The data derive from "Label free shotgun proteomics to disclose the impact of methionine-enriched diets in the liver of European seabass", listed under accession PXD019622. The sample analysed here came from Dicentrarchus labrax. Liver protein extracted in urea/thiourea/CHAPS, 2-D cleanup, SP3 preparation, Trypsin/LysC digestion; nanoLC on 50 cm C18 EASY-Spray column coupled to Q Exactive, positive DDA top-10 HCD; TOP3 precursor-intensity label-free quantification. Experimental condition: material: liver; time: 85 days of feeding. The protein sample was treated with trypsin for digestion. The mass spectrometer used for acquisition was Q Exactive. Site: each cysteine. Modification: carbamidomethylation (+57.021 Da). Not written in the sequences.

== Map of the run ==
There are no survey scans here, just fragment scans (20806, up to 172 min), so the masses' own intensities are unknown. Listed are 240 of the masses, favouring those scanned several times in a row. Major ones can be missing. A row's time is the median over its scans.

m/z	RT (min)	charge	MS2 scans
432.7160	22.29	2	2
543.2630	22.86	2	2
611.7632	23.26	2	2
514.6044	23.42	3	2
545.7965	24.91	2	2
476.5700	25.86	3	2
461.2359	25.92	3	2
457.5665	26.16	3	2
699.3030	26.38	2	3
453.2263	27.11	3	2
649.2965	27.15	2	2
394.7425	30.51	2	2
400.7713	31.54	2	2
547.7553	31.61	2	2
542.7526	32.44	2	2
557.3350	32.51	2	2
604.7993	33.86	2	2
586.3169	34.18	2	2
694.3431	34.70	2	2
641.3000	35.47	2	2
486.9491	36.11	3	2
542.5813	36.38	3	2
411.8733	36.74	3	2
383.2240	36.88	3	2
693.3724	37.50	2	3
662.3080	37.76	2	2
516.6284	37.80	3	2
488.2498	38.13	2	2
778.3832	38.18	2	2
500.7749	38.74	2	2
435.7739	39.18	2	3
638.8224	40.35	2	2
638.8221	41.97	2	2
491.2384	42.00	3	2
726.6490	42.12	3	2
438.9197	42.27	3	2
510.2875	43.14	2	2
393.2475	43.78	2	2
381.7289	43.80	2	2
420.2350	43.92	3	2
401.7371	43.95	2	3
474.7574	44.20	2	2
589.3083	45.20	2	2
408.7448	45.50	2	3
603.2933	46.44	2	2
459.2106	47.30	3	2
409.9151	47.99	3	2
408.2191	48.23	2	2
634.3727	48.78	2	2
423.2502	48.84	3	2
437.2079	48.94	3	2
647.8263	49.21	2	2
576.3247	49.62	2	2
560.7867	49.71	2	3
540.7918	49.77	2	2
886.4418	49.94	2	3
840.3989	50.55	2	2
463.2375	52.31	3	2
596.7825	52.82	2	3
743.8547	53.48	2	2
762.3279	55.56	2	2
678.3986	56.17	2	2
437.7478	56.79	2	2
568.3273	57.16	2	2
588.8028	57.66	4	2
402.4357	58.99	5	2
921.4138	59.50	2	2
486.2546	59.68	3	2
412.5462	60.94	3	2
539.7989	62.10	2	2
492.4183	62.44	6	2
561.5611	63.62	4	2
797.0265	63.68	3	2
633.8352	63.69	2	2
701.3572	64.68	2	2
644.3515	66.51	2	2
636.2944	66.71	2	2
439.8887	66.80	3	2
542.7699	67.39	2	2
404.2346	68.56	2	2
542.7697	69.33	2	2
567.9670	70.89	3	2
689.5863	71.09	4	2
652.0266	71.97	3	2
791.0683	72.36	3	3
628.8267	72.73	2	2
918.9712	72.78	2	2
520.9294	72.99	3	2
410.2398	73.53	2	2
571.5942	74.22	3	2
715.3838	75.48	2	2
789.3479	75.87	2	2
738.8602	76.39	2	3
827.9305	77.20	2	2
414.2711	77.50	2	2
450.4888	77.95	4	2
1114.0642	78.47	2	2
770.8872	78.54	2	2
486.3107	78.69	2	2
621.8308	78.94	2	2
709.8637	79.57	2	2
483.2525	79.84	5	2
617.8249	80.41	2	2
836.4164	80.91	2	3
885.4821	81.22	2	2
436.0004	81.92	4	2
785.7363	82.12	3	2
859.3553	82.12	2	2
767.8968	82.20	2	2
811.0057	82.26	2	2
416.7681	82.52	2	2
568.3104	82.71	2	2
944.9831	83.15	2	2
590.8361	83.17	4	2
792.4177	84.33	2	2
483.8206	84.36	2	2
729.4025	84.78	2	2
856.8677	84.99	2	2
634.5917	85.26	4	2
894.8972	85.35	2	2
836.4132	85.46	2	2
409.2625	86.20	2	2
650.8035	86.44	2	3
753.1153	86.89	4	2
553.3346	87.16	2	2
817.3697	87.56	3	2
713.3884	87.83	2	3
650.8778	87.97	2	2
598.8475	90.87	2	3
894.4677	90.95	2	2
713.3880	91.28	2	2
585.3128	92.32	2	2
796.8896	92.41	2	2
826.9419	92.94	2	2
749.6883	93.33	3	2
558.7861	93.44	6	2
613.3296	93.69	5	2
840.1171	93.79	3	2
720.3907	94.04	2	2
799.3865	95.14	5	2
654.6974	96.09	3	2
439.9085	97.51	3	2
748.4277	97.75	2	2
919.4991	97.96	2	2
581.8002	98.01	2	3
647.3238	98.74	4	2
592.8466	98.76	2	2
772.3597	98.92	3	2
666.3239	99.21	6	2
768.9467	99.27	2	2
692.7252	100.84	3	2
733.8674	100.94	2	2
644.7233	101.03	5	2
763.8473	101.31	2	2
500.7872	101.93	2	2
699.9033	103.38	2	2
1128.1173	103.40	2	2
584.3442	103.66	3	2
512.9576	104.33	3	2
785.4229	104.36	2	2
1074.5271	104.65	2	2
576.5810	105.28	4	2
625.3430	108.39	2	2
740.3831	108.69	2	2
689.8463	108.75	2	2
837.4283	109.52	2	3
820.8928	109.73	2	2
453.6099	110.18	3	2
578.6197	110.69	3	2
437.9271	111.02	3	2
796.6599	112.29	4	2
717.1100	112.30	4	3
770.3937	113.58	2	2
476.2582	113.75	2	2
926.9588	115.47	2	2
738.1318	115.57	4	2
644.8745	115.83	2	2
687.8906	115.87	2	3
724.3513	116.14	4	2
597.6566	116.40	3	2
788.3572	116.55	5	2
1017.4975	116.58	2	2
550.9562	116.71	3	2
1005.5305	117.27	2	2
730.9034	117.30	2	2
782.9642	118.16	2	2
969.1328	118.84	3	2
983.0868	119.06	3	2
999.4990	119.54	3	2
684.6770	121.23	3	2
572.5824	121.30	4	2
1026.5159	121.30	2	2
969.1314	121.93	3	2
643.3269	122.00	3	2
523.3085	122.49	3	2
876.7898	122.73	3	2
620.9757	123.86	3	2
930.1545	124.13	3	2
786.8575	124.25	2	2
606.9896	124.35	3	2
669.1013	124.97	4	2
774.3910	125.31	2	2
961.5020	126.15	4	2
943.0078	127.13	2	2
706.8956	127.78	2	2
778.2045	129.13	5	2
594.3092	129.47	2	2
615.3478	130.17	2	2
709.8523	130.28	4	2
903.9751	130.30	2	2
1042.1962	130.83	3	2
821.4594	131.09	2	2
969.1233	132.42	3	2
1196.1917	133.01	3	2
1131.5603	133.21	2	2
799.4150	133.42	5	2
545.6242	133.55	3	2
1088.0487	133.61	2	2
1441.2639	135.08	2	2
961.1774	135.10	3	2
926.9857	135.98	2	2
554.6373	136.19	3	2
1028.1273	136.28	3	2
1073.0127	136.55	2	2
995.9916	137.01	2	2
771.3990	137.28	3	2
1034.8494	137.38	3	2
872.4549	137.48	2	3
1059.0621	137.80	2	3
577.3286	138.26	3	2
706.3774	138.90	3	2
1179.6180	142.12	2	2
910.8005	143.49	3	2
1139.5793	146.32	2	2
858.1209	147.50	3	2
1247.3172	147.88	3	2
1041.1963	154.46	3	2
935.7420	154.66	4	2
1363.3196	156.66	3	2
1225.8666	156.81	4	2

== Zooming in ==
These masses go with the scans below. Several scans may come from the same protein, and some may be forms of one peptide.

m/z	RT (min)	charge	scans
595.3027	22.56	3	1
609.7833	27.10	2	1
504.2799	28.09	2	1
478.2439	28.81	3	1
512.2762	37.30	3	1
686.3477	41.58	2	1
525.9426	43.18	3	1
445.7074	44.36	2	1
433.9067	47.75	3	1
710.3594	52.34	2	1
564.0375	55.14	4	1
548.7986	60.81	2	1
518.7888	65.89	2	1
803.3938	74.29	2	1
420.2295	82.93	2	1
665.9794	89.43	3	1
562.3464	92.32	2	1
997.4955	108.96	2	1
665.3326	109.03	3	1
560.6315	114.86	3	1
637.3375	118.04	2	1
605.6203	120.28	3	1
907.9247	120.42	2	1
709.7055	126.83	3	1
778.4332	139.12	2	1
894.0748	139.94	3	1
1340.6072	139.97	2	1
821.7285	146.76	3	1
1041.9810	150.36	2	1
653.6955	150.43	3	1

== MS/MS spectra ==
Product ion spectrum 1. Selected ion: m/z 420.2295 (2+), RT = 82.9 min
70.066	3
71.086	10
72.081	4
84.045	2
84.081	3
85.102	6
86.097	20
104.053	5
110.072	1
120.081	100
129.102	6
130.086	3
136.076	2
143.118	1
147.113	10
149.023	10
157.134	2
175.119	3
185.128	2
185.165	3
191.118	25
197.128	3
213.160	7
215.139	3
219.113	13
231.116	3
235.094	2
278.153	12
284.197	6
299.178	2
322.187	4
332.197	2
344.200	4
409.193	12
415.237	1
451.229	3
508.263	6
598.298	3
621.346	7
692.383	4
Annotated peaks:
- 147.113: y1
- 278.153: y2
- 409.193: y3
- 508.263: y4
- 621.346: y5
- 692.383: y6
- 219.113: b2
- 332.197: b3
- 129.102: y1-H2O
- 130.086: y1-NH3
- 191.118: a2
- 157.134: AL-CO internal
- 185.128: AL internal
- 185.165: LV-CO internal
- 213.160: LV internal
- 231.116: VM internal
- 284.197: ALV internal
- 344.200: LVM internal
- 415.237: ALVM internal
- 72.081: V immonium
- 84.081: K-NH3 immonium
- 86.097: L/I immonium
- 104.053: M immonium
- 120.081: F immonium
ID: FALVMMK
P(correct): 99%
Lower-ranked matches: none
Protein: Cytochrome P450 3A (A0EPJ8)

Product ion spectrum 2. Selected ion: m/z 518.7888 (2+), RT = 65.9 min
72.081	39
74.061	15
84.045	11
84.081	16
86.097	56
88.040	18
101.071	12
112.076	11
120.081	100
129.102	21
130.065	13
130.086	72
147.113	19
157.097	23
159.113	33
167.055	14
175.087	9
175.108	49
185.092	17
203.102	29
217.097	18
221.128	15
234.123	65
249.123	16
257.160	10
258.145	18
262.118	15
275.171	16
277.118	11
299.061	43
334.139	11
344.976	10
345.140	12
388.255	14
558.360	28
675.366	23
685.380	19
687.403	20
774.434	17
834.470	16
Annotated peaks:
- 147.113: y1
- 275.171: y2
- 388.255: y3
- 558.360: y5
- 687.403: y6
- 834.470: y7
- 203.102: b2
- 129.102: y1-H2O
- 130.086: y1-NH3
- 257.160: y2-H2O
- 258.145: y2-NH3
- 185.092: b2-H2O
- 74.061: a1
- 175.108: a2
- 221.128: TF-CO internal
- 249.123: TF internal
- 277.118: FE internal
- 334.139: FEG internal
- 84.045: E-H2O immonium
- 84.081: K-NH3 immonium
- 86.097: L/I immonium
- 101.071: Q immonium
- 120.081: F immonium
ID: TTFEGLIQK
P(correct): 99%
Lower-ranked matches: none
Protein: Protein transport protein Sec31A (sec31a, A0A8C4HUC2)

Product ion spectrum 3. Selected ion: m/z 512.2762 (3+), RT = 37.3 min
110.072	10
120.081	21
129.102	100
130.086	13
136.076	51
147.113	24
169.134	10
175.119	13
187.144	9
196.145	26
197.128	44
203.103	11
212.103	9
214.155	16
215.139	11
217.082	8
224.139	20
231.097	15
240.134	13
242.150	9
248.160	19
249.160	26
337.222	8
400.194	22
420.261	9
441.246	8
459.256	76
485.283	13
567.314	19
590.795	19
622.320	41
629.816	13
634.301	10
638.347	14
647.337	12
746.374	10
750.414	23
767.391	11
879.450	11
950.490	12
Annotated peaks:
- 147.113: y1
- 248.160: y2
- 459.256: y4
- 622.320: y5
- 750.414: y6
- 879.450: y7
- 950.490: y8
- 590.795: y10++
- 647.337: y11++
- 242.150: b2
- 129.102: y1-H2O
- 130.086: y1-NH3
- 441.246: y4-H2O
- 224.139: b2-H2O
- 337.222: b3-H2O
- 567.314: b5-H2O
- 638.347: b6-H2O
- 767.391: b7-H2O
- 214.155: a2
- 187.144: LT-CO internal
- 197.128: LT-H2O internal
- 203.103: TE-CO internal
- 212.103: PN internal
- 215.139: LT internal
- 231.097: TE internal
- 136.076: Y immonium
ID: QLLTEAEKYPNTK
P(correct): 99%
Lower-ranked matches: none
Protein: Kynurenine 3-monooxygenase (KMO, A0A8C4GT33)

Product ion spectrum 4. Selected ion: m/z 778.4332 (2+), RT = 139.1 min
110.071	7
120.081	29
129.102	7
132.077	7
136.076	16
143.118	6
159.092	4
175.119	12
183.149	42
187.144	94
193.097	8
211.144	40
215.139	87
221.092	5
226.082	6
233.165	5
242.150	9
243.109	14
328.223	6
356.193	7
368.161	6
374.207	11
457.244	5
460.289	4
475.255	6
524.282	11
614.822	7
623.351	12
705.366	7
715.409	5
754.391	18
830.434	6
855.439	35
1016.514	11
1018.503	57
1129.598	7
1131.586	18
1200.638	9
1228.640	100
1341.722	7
Annotated peaks:
- 175.119: y1
- 524.282: y4
- 623.351: y5
- 754.391: y6
- 855.439: y7
- 1018.503: y8
- 1131.586: y9
- 1228.640: y10
- 614.822: y10++
- 1341.722: y11
- 215.139: b2
- 328.223: b3
- 187.144: a2
- 183.149: IP-CO internal
- 211.144: IP internal
- 374.207: PLY internal
- 475.255: PLYT internal
- 705.366: PLYTMV internal
- 120.081: F immonium
- 136.076: Y immonium
ID: TIIPLYTMVTFTR
P(correct): 99%
Lower-ranked matches: none
Protein: Kynurenine 3-monooxygenase (KMO, A0A8C4GT33)

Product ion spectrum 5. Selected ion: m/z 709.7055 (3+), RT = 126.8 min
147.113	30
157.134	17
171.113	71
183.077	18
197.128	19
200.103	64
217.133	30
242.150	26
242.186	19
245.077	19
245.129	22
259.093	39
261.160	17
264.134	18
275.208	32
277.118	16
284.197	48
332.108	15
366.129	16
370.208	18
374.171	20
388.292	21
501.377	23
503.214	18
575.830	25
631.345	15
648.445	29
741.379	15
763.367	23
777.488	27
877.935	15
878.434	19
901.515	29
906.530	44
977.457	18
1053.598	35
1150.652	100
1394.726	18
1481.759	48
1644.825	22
Annotated peaks:
- 147.113: y1
- 275.208: y2
- 388.292: y3
- 501.377: y4
- 648.445: y5
- 777.488: y6
- 906.530: y7
- 1053.598: y8
- 1150.652: y9
- 575.830: y9++
- 1394.726: y11
- 1481.759: y12
- 741.379: y12++
- 1644.825: y13
- 171.113: b2
- 284.197: b3
- 977.457: b9
- 631.345: y10-H2O++
- 877.935: y14-H2O++
- 878.434: y14-NH3++
- 200.103: AQ internal
- 217.133: PF-CO internal
- 242.150: GLA internal
- 242.186: LK internal
- 245.077: DE internal
- 245.129: PF internal
- 259.093: EE internal
- 261.160: FL internal
- 277.118: FE internal
- 332.108: SDE internal
- 366.129: YSD internal
- 370.208: GLAQ internal
- 374.171: EPF internal
- 503.214: EPFE internal
- 763.367: PFEEFL internal
ID: IGLAQYSDEPFEEFLLKK
P(correct): 99%
Lower-ranked matches: none
Protein: Collagen type VI alpha 6 chain (LOC127362922, A0A8P4GET1)

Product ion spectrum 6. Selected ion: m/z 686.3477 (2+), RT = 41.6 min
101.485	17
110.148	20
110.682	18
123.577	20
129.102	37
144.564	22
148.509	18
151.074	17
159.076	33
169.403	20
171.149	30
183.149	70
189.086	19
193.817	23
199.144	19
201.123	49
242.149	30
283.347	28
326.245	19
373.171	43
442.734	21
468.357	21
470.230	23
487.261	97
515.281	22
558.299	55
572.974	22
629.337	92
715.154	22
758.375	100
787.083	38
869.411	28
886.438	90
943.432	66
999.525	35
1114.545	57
Annotated peaks:
- 487.261: y4
- 558.299: y5
- 629.337: y6
- 758.375: y7
- 886.438: y8
- 999.525: y9
- 1114.545: y10
- 159.076: b2
- 373.171: b4
- 869.411: y8-NH3
- 242.149: LQ internal
ID: TGVDLQEAAPQSR
P(correct): 99%
Lower-ranked matches: none
Protein: small monomeric GTPase (RAB5C, E6ZHD9)

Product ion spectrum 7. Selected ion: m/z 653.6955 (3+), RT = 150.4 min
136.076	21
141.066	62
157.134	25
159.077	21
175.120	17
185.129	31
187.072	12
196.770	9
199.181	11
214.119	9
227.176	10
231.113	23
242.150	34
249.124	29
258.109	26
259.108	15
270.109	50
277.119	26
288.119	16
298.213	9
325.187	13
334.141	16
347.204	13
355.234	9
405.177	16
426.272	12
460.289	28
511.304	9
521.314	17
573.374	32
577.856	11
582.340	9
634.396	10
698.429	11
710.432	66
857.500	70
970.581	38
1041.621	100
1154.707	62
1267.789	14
Annotated peaks:
- 175.120: y1
- 347.204: y3
- 460.289: y4
- 573.374: y5
- 710.432: y6
- 857.500: y7
- 970.581: y8
- 1041.621: y9
- 521.314: y9++
- 1154.707: y10
- 577.856: y10++
- 1267.789: y11
- 634.396: y11++
- 698.429: y13++
- 159.077: b2
- 288.119: b3
- 141.066: b2-H2O
- 270.109: b3-H2O
- 157.134: AI-CO internal
- 185.129: AI internal
- 187.072: EG internal
- 199.181: II-CO internal
- 227.176: II internal
- 242.150: GAI internal
- 249.124: EF-CO internal
- 258.109: EGA internal
- 259.108: EF-H2O internal
- 277.119: EF internal
- 298.213: AII internal
- 334.141: FEG internal
- 355.234: GAII internal
- 405.177: FEGA internal
- 511.304: LFHL internal
ID: GTEFEGAIIALFHLIATR
P(correct): 50%
Lower-ranked matches: GTEFEGAIIALFHLLATR (50%)
I/L variants: identical fragment masses.
Protein: Protein transport protein SEC61 subunit alpha (SEC61AL1, E6ZFV4)

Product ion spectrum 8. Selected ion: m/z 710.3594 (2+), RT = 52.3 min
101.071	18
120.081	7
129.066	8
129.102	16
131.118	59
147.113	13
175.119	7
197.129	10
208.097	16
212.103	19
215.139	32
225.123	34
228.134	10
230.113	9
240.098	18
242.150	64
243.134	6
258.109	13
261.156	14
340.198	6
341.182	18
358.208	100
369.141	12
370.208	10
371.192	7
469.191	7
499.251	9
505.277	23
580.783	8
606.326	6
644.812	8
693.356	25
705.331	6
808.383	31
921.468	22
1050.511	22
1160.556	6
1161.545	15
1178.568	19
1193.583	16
Annotated peaks:
- 147.113: y1
- 261.156: y2
- 358.208: y3
- 505.277: y4
- 606.326: y5
- 693.356: y6
- 808.383: y7
- 921.468: y8
- 1050.511: y9
- 1178.568: y10
- 242.150: b2
- 370.208: b3
- 499.251: b4
- 129.102: y1-H2O
- 340.198: y3-H2O
- 341.182: y3-NH3
- 1160.556: y10-H2O
- 1161.545: y10-NH3
- 580.783: y10-H2O++
- 644.812: y11-H2O++
- 225.123: b2-NH3
- 212.103: PN internal
- 215.139: EI-CO internal
- 230.113: QE-CO internal
- 240.098: QE-H2O internal
- 243.134: EI internal
- 258.109: QE internal
- 371.192: QEI internal
- 101.071: Q immonium
- 120.081: F immonium
ID: LQQEIDSTFPNK
P(correct): 99%
Lower-ranked matches: none
Protein: Cytochrome P450 3A (A0EPJ8)

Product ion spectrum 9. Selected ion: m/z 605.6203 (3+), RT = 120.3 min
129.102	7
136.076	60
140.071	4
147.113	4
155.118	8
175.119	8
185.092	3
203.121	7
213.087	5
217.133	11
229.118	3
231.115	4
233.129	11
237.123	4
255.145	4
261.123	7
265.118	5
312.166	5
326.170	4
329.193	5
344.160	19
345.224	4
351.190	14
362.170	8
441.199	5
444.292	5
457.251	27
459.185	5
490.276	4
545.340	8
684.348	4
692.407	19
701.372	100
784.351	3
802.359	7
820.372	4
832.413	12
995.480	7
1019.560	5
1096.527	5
Annotated peaks:
- 175.119: y1
- 329.193: y3
- 457.251: y5
- 701.372: y7
- 351.190: y7++
- 832.413: y8
- 995.480: y9
- 1096.527: y10
- 820.372: b7
- 255.145: y2-NH3
- 312.166: y3-NH3
- 684.348: y7-NH3
- 213.087: b2-H2O
- 326.170: b3-H2O
- 441.199: b4-H2O
- 802.359: b7-H2O
- 229.118: ID internal
- 233.129: PY-CO internal
- 237.123: YT-CO internal
- 261.123: PY internal
- 265.118: YT internal
- 344.160: PYT-H2O internal
- 362.170: PYT internal
- 136.076: Y immonium
ID: ETIDPYTYMPFGAGPR
P(correct): 90%
Lower-ranked matches: none
Protein: Cytochrome P450 3A (A0EPJ8)

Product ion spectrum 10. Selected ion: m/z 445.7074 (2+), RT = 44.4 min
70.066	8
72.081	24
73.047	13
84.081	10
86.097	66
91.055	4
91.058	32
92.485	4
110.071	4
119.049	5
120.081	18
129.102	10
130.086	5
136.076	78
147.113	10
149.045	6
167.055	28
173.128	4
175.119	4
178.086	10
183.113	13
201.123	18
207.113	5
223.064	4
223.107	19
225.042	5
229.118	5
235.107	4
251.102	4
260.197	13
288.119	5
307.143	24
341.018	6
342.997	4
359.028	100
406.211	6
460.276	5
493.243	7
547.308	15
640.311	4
Annotated peaks:
- 147.113: y1
- 307.143: y2
- 406.211: y3
- 493.243: y4
- 640.311: y5
- 251.102: b2
- 129.102: y1-H2O
- 130.086: y1-NH3
- 223.107: a2
- 72.081: V immonium
- 84.081: K-NH3 immonium
- 120.081: F immonium
- 136.076: Y immonium
ID: YSFSVCK
P(correct): 99%
Lower-ranked matches: none
Protein: Cytochrome P450 3A (A0EPJ8)

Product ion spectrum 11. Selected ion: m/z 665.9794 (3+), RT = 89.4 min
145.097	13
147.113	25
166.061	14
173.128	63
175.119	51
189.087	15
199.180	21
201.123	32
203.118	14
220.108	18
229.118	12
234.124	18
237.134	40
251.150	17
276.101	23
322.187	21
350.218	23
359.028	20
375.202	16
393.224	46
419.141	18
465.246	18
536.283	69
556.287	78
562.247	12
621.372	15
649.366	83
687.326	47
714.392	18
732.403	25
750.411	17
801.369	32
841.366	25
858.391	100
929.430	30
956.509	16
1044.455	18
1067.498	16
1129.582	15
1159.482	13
Annotated peaks: none made
ID: unidentified

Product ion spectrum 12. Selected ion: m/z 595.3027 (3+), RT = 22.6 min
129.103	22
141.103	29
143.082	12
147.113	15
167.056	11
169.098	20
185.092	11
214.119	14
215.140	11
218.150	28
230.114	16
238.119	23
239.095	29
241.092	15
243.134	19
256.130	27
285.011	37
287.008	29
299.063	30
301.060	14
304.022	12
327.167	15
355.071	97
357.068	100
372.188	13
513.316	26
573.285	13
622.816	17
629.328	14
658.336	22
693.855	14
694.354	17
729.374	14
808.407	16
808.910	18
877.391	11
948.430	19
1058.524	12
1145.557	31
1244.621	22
Annotated peaks:
- 147.113: y1
- 218.150: y2
- 629.328: y6
- 1058.524: y10
- 1145.557: y11
- 573.285: y11++
- 1244.621: y12
- 622.816: y12++
- 658.336: y13++
- 693.855: y14++
- 729.374: y15++
- 808.407: y17++
- 169.098: b2
- 256.130: b3
- 327.167: b4
- 129.103: y1-H2O
- 238.119: b3-H2O
- 141.103: a2
- 214.119: AAA internal
- 230.114: SAA internal
- 694.354: y14++ 13C
- 808.910: y17++ 13C
ID: APSAAAAVSEGSRPQGEAK
P(correct): 99%
Lower-ranked matches: none
Protein: Proline-rich coiled-coil 2C (prrc2c, A0A8C4DJP4)

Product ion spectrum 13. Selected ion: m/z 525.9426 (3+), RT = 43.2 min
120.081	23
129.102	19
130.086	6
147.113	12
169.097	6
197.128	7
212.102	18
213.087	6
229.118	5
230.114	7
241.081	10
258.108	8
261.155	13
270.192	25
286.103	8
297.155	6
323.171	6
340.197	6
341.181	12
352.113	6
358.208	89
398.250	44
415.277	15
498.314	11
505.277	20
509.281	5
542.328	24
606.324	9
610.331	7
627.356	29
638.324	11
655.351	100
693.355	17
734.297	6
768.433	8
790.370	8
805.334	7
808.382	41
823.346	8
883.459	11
Relative to scan 8, this peptide measures about 156.10 Da heavier. The peaks in common include scan 8's y1, y2, y3, y4, y5, y6 and y7. Moved by the same mass: that scan's b2 to 398.250 (b3 here), b4 to 655.351 (b5 here).
Annotated peaks:
- 147.113: y1
- 261.155: y2
- 358.208: y3
- 505.277: y4
- 606.324: y5
- 693.355: y6
- 808.382: y7
- 270.192: b2
- 398.250: b3
- 655.351: b5
- 768.433: b6
- 883.459: b7
- 129.102: y1-H2O
- 130.086: y1-NH3
- 340.197: y3-H2O
- 341.181: y3-NH3
- 790.370: y7-H2O
- 509.281: b4-NH3
- 638.324: b5-NH3
- 627.356: a5
- 212.102: PN internal
- 229.118: ID internal
- 230.114: QE-CO internal
- 258.108: QE internal
- 120.081: F immonium
ID: RLQQEIDSTFPNK
P(correct): 99%
Lower-ranked matches: none
Protein: Cytochrome P450 3A (A0EPJ8)

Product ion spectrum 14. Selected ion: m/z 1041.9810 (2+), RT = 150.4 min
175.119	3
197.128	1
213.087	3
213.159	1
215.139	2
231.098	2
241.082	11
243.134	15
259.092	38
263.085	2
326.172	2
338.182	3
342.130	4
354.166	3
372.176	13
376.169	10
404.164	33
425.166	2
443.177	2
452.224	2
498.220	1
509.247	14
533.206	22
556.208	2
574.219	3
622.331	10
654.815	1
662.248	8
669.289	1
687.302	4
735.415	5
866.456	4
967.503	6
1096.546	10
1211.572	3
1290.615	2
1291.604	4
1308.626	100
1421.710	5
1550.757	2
Annotated peaks: none made
ID: no peptide assigned

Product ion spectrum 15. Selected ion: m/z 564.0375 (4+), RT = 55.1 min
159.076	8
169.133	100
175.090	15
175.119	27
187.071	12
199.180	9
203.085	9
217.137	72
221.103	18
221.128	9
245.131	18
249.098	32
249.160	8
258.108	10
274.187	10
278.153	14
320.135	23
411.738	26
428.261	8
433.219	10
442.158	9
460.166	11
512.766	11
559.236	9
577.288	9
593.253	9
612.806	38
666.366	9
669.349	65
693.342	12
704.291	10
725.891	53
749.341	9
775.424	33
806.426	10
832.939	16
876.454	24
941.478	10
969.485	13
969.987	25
Annotated peaks:
- 175.119: y1
- 274.187: y2
- 428.261: y4
- 666.366: y6
- 411.738: y7++
- 512.766: y9++
- 577.288: y10++
- 612.806: y11++
- 669.349: y12++
- 725.891: y13++
- 775.424: y14++
- 832.939: y15++
- 876.454: y16++
- 969.485: y18++
- 245.131: b2
- 704.291: b7
- 217.137: a2
- 159.076: TG internal
- 175.090: MA-CO internal
- 187.071: GE internal
- 203.085: MA internal
- 258.108: AGE internal
- 969.987: y18++ 13C
ID: IMAGESDVIIAESDRHTGPVR
P(correct): 99%
Lower-ranked matches: none
Protein: Protein transport protein Sec31A (sec31a, A0A8C4HUC2)

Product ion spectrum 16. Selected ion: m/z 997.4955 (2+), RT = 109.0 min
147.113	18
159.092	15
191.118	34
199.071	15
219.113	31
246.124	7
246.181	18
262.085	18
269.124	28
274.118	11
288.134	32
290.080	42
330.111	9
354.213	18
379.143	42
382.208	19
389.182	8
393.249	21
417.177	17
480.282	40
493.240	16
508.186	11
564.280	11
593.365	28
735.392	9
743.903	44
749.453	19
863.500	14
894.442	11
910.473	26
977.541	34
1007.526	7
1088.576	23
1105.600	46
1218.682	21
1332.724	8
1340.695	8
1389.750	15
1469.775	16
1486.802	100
Annotated peaks:
- 147.113: y1
- 246.181: y2
- 393.249: y3
- 480.282: y4
- 593.365: y5
- 749.453: y7
- 863.500: y8
- 977.541: y9
- 1105.600: y10
- 1218.682: y11
- 1332.724: y12
- 1389.750: y13
- 1486.802: y14
- 743.903: y14++
- 219.113: b2
- 379.143: b3
- 508.186: b4
- 1088.576: y10-NH3
- 1469.775: y14-NH3
- 735.392: y14-NH3++
- 191.118: a2
- 262.085: CE-CO internal
- 269.124: PGN internal
- 290.080: CE internal
- 382.208: PGNI internal
ID: AFCEPGNIQNNGVLSFVK
P(correct): 99%
Lower-ranked matches: none
Protein: Tyrosine--tRNA ligase (yars1, A0A8C4F954)

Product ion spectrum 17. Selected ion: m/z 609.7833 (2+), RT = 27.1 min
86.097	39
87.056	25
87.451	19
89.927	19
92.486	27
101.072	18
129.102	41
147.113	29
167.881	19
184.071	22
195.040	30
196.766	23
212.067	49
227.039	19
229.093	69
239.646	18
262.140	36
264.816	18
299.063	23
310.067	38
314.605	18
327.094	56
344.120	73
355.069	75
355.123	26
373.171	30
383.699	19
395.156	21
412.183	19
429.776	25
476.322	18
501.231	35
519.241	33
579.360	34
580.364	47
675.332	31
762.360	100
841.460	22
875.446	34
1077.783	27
Annotated peaks:
- 147.113: y1
- 262.140: y2
- 519.241: y4
- 675.332: y6
- 762.360: y7
- 875.446: y8
- 229.093: b2
- 344.120: b3
- 129.102: y1-H2O
- 373.171: y3-NH3
- 501.231: y4-H2O
- 212.067: b2-NH3
- 327.094: b3-NH3
- 87.056: a1
- 86.097: L/I immonium
- 101.072: Q immonium
ID: NNDLSGVEQDK
P(correct): 99%
Lower-ranked matches: none
Protein: Cytochrome P450 3A (A0EPJ8)

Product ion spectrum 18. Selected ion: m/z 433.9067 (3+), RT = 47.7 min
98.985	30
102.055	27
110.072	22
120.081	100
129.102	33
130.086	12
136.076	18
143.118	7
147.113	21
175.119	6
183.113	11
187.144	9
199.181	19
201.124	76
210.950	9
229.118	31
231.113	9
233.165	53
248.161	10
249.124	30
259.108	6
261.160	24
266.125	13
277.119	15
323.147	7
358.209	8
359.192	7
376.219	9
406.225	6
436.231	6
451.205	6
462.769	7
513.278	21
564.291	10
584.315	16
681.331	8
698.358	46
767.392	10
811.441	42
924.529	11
Annotated peaks:
- 147.113: y1
- 248.161: y2
- 376.219: y3
- 513.278: y4
- 584.315: y5
- 698.358: y6
- 811.441: y7
- 406.225: y7++
- 924.529: y8
- 462.769: y8++
- 229.118: b2
- 129.102: y1-H2O
- 130.086: y1-NH3
- 358.209: y3-H2O
- 359.192: y3-NH3
- 681.331: y6-NH3
- 201.124: a2
- 233.165: FL-CO internal
- 249.124: EF-CO internal
- 259.108: EF-H2O internal
- 261.160: FL internal
- 266.125: HQ internal
- 277.119: EF internal
- 323.147: NAH internal
- 436.231: LNAH internal
- 451.205: NAHQ internal
- 102.055: E immonium
- 110.072: H immonium
- 120.081: F immonium
ID: VEFLLNAHQTK
P(correct): 99%
Lower-ranked matches: none
Protein: Collagen type VI alpha 6 chain (LOC127362922, A0A8P4GET1)

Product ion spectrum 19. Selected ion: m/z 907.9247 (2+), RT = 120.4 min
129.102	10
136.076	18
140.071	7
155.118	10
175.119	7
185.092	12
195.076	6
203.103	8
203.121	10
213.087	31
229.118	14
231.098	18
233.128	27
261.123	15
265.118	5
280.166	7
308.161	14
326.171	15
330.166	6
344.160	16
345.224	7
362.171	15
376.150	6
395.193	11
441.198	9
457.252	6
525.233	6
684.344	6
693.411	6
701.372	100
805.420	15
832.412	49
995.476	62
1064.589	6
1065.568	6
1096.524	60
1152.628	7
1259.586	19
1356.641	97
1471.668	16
Same neutral mass as scan 9, at another charge and at about the same time. The peaks in common include that scan's y1, y5, y7, y8, y9 and y10.
Annotated peaks:
- 175.119: y1
- 457.252: y5
- 701.372: y7
- 832.412: y8
- 995.476: y9
- 1096.524: y10
- 1259.586: y11
- 1356.641: y12
- 1471.668: y13
- 231.098: b2
- 684.344: y7-NH3
- 213.087: b2-H2O
- 326.171: b3-H2O
- 441.198: b4-H2O
- 203.103: a2
- 229.118: ID internal
- 233.128: PY-CO internal
- 261.123: PY internal
- 265.118: YT internal
- 330.166: TID internal
- 344.160: PYT-H2O internal
- 362.171: PYT internal
- 376.150: DPY internal
- 525.233: PYTY internal
- 136.076: Y immonium
ID: ETIDPYTYMPFGAGPR
P(correct): 99%
Lower-ranked matches: none
Protein: Cytochrome P450 3A (A0EPJ8)

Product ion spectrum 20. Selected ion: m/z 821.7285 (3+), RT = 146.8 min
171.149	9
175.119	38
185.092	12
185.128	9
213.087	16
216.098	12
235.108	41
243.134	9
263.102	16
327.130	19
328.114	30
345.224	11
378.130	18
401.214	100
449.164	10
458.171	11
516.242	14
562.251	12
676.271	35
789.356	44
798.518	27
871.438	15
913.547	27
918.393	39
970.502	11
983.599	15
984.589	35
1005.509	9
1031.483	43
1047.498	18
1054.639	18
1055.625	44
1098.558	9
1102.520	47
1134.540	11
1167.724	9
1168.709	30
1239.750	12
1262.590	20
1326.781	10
Annotated peaks:
- 175.119: y1
- 401.214: y3
- 516.242: y4
- 676.271: y5
- 789.356: y6
- 918.393: y7
- 1031.483: y8
- 1102.520: y9
- 263.102: b2
- 378.130: b3
- 449.164: b4
- 562.251: b5
- 1047.498: b9
- 1134.540: b10
- 1262.590: b11
- 235.108: a2
- 185.092: DP-CO internal
- 185.128: AL internal
- 213.087: DP internal
- 216.098: SQ internal
- 243.134: LE internal
ID: DFDALKDLESQVALELCDPER
P(correct): 99%
Lower-ranked matches: none
Protein: Collagen type VI alpha 6 chain (LOC127362922, A0A8P4GET1)

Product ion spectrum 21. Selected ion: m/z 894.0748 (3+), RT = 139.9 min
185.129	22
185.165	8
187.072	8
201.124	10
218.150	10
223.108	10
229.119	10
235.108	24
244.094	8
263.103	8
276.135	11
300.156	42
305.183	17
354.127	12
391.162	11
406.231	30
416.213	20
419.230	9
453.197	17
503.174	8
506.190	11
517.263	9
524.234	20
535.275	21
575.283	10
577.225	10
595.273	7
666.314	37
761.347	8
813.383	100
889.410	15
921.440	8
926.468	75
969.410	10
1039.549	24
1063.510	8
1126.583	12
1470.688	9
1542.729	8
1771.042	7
Annotated peaks:
- 218.150: y2
- 305.183: y3
- 406.231: y4
- 535.275: y5
- 666.314: y6
- 813.383: y7
- 926.468: y8
- 1039.549: y9
- 1126.583: y10
- 1470.688: y13
- 185.129: b2
- 300.156: b3
- 575.283: b5
- 761.347: b7
- 889.410: b8
- 201.124: y2-NH3
- 517.263: y5-H2O
- 187.072: DA internal
- 229.119: LD internal
- 235.108: YA internal
- 244.094: QD internal
- 263.103: DF internal
- 276.135: FQ internal
- 391.162: DFQ internal
- 506.190: DFQD internal
ID: ALDFQDAQSYADDNSLLFMETSAK
P(correct): 99%
Lower-ranked matches: none
Protein: a variant or close relative of small monomeric GTPase (RAB5C, E6ZHD9)

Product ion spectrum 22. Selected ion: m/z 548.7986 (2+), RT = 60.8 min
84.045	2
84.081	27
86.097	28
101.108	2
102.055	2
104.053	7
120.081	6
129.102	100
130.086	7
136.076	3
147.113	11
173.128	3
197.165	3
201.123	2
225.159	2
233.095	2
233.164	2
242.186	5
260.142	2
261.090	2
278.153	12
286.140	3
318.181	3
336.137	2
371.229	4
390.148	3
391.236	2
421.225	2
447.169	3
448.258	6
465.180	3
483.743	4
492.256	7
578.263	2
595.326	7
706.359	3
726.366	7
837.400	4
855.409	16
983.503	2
Annotated peaks:
- 147.113: y1
- 278.153: y2
- 391.236: y3
- 448.258: y4
- 595.326: y5
- 726.366: y6
- 855.409: y7
- 983.503: y8
- 492.256: y8++
- 242.186: b2
- 371.229: b3
- 706.359: b6
- 129.102: y1-H2O
- 130.086: y1-NH3
- 260.142: y2-H2O
- 837.400: y7-H2O
- 483.743: y8-NH3++
- 225.159: b2-NH3
- 233.095: EM-CO internal
- 261.090: EM internal
- 318.181: FGI internal
- 336.137: MFG internal
- 465.180: EMFG internal
- 84.045: E-H2O immonium
- 84.081: K-NH3 immonium
- 86.097: L/I immonium
- 101.108: K immonium
- 102.055: E immonium
- 104.053: M immonium
- 120.081: F immonium
ID: LKEMFGIMK
P(correct): 99%
Lower-ranked matches: none
Protein: Cytochrome P450 3A (A0EPJ8)

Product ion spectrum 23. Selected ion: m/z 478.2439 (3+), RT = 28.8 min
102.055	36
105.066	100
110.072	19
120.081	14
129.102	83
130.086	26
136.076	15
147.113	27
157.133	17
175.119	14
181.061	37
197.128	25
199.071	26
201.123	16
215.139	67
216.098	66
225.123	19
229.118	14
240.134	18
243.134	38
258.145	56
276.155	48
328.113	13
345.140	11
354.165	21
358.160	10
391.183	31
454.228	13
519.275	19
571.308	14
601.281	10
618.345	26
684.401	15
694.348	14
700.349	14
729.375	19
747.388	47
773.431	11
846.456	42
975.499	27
Annotated peaks:
- 147.113: y1
- 276.155: y2
- 391.183: y3
- 519.275: y4
- 618.345: y5
- 747.388: y6
- 846.456: y7
- 975.499: y8
- 216.098: b2
- 345.140: b3
- 129.102: y1-H2O
- 130.086: y1-NH3
- 258.145: y2-H2O
- 729.375: y6-H2O
- 199.071: b2-NH3
- 328.113: b3-NH3
- 201.123: EV-CO internal
- 215.139: EL-CO internal
- 225.123: EL-H2O internal
- 229.118: EV internal
- 243.134: EL internal
- 358.160: EVE internal
- 102.055: E immonium
ID: SQELEVEVKDEK
P(correct): 99%
Lower-ranked matches: none
Protein: Extended synaptotagmin-2 (LOC127353164, A0A8C4ILL3)

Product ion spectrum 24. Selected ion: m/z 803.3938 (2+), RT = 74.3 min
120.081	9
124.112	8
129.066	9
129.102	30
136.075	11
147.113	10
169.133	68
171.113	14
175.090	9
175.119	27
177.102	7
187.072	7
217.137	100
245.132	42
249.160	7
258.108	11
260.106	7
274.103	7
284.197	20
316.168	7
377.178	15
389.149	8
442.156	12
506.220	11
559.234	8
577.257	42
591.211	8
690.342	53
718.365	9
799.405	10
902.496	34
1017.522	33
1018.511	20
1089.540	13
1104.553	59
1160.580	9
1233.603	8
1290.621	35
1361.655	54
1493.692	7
Annotated peaks:
- 175.119: y1
- 377.178: y3
- 506.220: y4
- 577.257: y5
- 690.342: y6
- 902.496: y8
- 1017.522: y9
- 1104.553: y10
- 1233.603: y11
- 1290.621: y12
- 1361.655: y13
- 245.132: b2
- 316.168: b3
- 217.137: a2
- 129.066: AG internal
- 187.072: GE internal
- 258.108: AGE internal
- 260.106: MAG internal
- 274.103: GES internal
- 389.149: MAGE internal
ID: IMAGESDVIIAESDR
P(correct): 99%
Lower-ranked matches: none
Protein: Protein transport protein Sec31A (sec31a, A0A8C4HUC2)
Likely also present: VALYAATEANDEIVK, 2+, precursor 803.92. Ions: y1 147.113, b2 171.113, b3 284.197, y9 1018.511, y10 1089.540, y11 1160.580

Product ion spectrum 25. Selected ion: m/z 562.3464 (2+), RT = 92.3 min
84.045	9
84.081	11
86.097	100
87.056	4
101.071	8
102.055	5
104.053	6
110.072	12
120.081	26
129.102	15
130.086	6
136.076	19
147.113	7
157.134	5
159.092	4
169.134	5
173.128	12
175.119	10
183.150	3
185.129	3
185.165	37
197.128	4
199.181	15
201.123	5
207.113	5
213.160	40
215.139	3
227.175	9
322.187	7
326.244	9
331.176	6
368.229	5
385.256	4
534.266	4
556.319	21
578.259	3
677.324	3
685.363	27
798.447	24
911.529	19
Annotated peaks:
- 175.119: y1
- 385.256: y3
- 556.319: y5
- 685.363: y6
- 798.447: y7
- 911.529: y8
- 213.160: b2
- 326.244: b3
- 368.229: y3-NH3
- 185.165: a2
- 199.181: LL-CO internal
- 227.175: LL internal
- 84.045: E-H2O immonium
- 86.097: L/I immonium
- 87.056: N immonium
- 102.055: E immonium
ID: VLLLEGNPLR
P(correct): 99%
Lower-ranked matches: none
Protein: Leucine-rich repeat protein SHOC-2 (lrrc40, A0A8P4G149)

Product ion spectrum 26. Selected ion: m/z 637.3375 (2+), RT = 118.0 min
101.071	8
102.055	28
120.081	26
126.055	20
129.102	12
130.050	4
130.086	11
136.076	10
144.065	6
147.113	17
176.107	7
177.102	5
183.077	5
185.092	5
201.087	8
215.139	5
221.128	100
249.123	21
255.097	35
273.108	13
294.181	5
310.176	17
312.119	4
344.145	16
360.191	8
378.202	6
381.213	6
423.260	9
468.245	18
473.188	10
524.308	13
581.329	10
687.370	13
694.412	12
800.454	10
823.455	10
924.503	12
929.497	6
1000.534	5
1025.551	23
Annotated peaks:
- 147.113: y1
- 294.181: y2
- 381.213: y3
- 468.245: y4
- 581.329: y5
- 694.412: y6
- 823.455: y7
- 924.503: y8
- 1025.551: y9
- 249.123: b2
- 129.102: y1-H2O
- 130.086: y1-NH3
- 221.128: a2
- 102.055: E immonium
- 120.081: F immonium
ID: TFTTELLSSFK
P(correct): 99%
Lower-ranked matches: none
Protein: Collagen type VI alpha 6 chain (LOC127362922, A0A8P4GET1)

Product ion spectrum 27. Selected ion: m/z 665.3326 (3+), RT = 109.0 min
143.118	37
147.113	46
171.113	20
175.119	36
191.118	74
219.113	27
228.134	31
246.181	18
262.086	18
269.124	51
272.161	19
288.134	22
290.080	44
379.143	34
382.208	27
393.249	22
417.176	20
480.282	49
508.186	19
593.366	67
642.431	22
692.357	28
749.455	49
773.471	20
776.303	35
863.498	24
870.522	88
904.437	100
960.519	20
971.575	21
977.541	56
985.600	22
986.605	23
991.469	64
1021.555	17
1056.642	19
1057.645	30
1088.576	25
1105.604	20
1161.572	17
Same neutral mass as scan 16, at another charge and at about the same time. The peaks in common include that scan's y2, y3, y4, y5, y7, y8, y9 and y10.
Annotated peaks:
- 147.113: y1
- 246.181: y2
- 393.249: y3
- 480.282: y4
- 593.366: y5
- 749.455: y7
- 863.498: y8
- 977.541: y9
- 1105.604: y10
- 219.113: b2
- 379.143: b3
- 508.186: b4
- 776.303: b7
- 960.519: y9-NH3
- 1088.576: y10-NH3
- 191.118: a2
- 228.134: NI internal
- 262.086: CE-CO internal
- 269.124: PGN internal
- 290.080: CE internal
- 382.208: PGNI internal
ID: AFCEPGNIQNNGVLSFVK
P(correct): 99%
Lower-ranked matches: none
Protein: Tyrosine--tRNA ligase (yars1, A0A8C4F954)

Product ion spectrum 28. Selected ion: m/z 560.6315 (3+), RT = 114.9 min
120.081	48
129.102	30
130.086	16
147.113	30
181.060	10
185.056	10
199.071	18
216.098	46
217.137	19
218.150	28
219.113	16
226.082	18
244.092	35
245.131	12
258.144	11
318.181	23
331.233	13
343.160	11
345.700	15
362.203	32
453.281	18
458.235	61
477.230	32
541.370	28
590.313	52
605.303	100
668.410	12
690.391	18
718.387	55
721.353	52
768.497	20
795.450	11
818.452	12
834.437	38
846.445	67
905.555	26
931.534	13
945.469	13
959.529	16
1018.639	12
Annotated peaks:
- 147.113: y1
- 362.203: y3
- 477.230: y4
- 590.313: y5
- 721.353: y6
- 834.437: y7
- 458.235: b4
- 605.303: b5
- 718.387: b6
- 846.445: b7
- 959.529: b8
- 129.102: y1-H2O
- 130.086: y1-NH3
- 258.144: y2-NH3
- 945.469: y8-NH3
- 690.391: a6
- 818.452: a7
- 931.534: a8
- 216.098: SQ internal
- 217.137: LM-CO internal
- 245.131: LM internal
- 120.081: F immonium
ID: SRVDFLQLMIDSQK
P(correct): 99%
Lower-ranked matches: none
Protein: Cytochrome P450 3A (A0EPJ8)

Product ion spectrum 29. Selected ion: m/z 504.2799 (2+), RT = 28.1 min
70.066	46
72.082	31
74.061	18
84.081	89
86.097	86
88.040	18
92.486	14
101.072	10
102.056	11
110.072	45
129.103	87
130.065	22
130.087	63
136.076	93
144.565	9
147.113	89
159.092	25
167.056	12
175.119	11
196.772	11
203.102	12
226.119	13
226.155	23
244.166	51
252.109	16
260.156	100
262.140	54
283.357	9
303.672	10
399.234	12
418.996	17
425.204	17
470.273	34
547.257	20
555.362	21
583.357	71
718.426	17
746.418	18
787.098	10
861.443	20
Annotated peaks:
- 147.113: y1
- 262.140: y2
- 425.204: y3
- 399.234: b3
- 470.273: b4
- 583.357: b5
- 746.418: b6
- 861.443: b7
- 129.103: y1-H2O
- 130.087: y1-NH3
- 555.362: a5
- 718.426: a6
- 84.081: K-NH3 immonium
- 86.097: L/I immonium
- 88.040: D immonium
- 102.056: E immonium
- 136.076: Y immonium
ID: RLEALYDK
P(correct): 99%
Lower-ranked matches: none
Protein: Protein transport protein Sec31A (sec31a, A0A8C4HUC2)

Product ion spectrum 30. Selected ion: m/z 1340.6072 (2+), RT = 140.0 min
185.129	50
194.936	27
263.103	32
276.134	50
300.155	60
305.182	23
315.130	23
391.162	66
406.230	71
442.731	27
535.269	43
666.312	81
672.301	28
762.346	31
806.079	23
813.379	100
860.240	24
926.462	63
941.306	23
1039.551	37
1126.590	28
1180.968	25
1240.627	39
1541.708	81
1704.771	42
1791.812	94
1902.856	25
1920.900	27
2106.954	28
Same neutral mass as scan 21, at another charge and at about the same time. Shared peaks include scan 21's y3, y4, y5, y6, y7, y8, y9 and y10.
Annotated peaks:
- 305.182: y3
- 406.230: y4
- 535.269: y5
- 666.312: y6
- 813.379: y7
- 926.462: y8
- 1039.551: y9
- 1126.590: y10
- 1240.627: y11
- 1541.708: y14
- 1704.771: y15
- 1791.812: y16
- 185.129: b2
- 300.155: b3
- 762.346: y14-H2O++
- 1902.856: y17-NH3
- 672.301: b6-H2O
- 263.103: DF internal
- 276.134: FQ internal
- 315.130: QDA internal
- 391.162: DFQ internal
ID: ALDFQDAQSYADDNSLLFMETSAK
P(correct): 99%
Lower-ranked matches: none
Protein: a variant or close relative of small monomeric GTPase (RAB5C, E6ZHD9)

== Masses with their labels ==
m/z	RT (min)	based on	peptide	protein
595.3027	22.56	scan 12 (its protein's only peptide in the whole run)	APSAAAAVSEGSRPQGEAK	prrc2c (rests on one peptide)
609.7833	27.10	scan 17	NNDLSGVEQDK	Cytochrome P450 3A (A0EPJ8)
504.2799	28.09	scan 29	RLEALYDK	sec31a
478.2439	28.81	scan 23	SQELEVEVKDEK	Extended synaptotagmin-2 (A0A8C4ILL3)
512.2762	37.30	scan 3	QLLTEAEKYPNTK	KMO
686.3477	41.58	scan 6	TGVDLQEAAPQSR	RAB5C
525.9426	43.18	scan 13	RLQQEIDSTFPNK	Cytochrome P450 3A (A0EPJ8)
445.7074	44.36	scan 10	YSFSVCK	Cytochrome P450 3A (A0EPJ8)
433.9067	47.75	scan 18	VEFLLNAHQTK	Collagen type VI alpha 6 chain (A0A8P4GET1)
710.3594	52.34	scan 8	LQQEIDSTFPNK	Cytochrome P450 3A (A0EPJ8)
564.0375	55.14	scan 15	IMAGESDVIIAESDRHTGPVR	sec31a
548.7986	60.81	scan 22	LKEMFGIMK	Cytochrome P450 3A (A0EPJ8)
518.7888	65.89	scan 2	TTFEGLIQK	sec31a
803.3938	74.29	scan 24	IMAGESDVIIAESDR	sec31a
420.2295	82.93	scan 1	FALVMMK	Cytochrome P450 3A (A0EPJ8)
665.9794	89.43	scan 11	unlabelled	-
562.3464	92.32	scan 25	VLLLEGNPLR	lrrc40
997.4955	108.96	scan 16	AFCEPGNIQNNGVLSFVK	yars1
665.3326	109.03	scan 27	AFCEPGNIQNNGVLSFVK	yars1
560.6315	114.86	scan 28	SRVDFLQLMIDSQK	Cytochrome P450 3A (A0EPJ8)
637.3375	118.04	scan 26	TFTTELLSSFK	Collagen type VI alpha 6 chain (A0A8P4GET1)
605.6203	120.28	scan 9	ETIDPYTYMPFGAGPR	Cytochrome P450 3A (A0EPJ8)
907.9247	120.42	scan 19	ETIDPYTYMPFGAGPR	Cytochrome P450 3A (A0EPJ8)
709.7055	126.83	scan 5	IGLAQYSDEPFEEFLLKK	Collagen type VI alpha 6 chain (A0A8P4GET1)
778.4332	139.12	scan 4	TIIPLYTMVTFTR	KMO
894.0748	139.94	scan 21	ALDFQDAQSYADDNSLLFMETSAK	a variant or close relative of RAB5C
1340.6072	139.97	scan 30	ALDFQDAQSYADDNSLLFMETSAK	a variant or close relative of RAB5C
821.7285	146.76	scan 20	DFDALKDLESQVALELCDPER	Collagen type VI alpha 6 chain (A0A8P4GET1)
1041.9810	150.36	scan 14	unlabelled	-
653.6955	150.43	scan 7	GTEFEGAIIALFHLIATR (I or L uncertain)	SEC61AL1

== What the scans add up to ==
- Scans 1, 8, 9, 10, 13, 17, 19, 22 and 28: 8 peptides of Cytochrome P450 3A (A0EPJ8). These scans cover residues 142-150, 267-291, 333-345, 428-443, 450-456 and 466-472 of its 504 residues.
- Scans 2, 15, 24 and 29: 4 peptides of Protein transport protein Sec31A (sec31a, A0A8C4HUC2). These scans cover residues 106-126, 1300-1308 and 1328-1335 of its 1399 residues.
- Scans 3 and 4: 2 peptides of Kynurenine 3-monooxygenase (KMO, A0A8C4GT33). These scans cover residues 125-137 and 414-426 of its 489 residues.
- Scans 5, 18, 20 and 26: 4 peptides of Collagen type VI alpha 6 chain (LOC127362922, A0A8P4GET1). These scans cover residues 277-294, 481-491, 1175-1195 and 1417-1427 of its 2779 residues.
- Scans 6, 21 and 30: 2 peptides of small monomeric GTPase (RAB5C, E6ZHD9) or of its close relatives.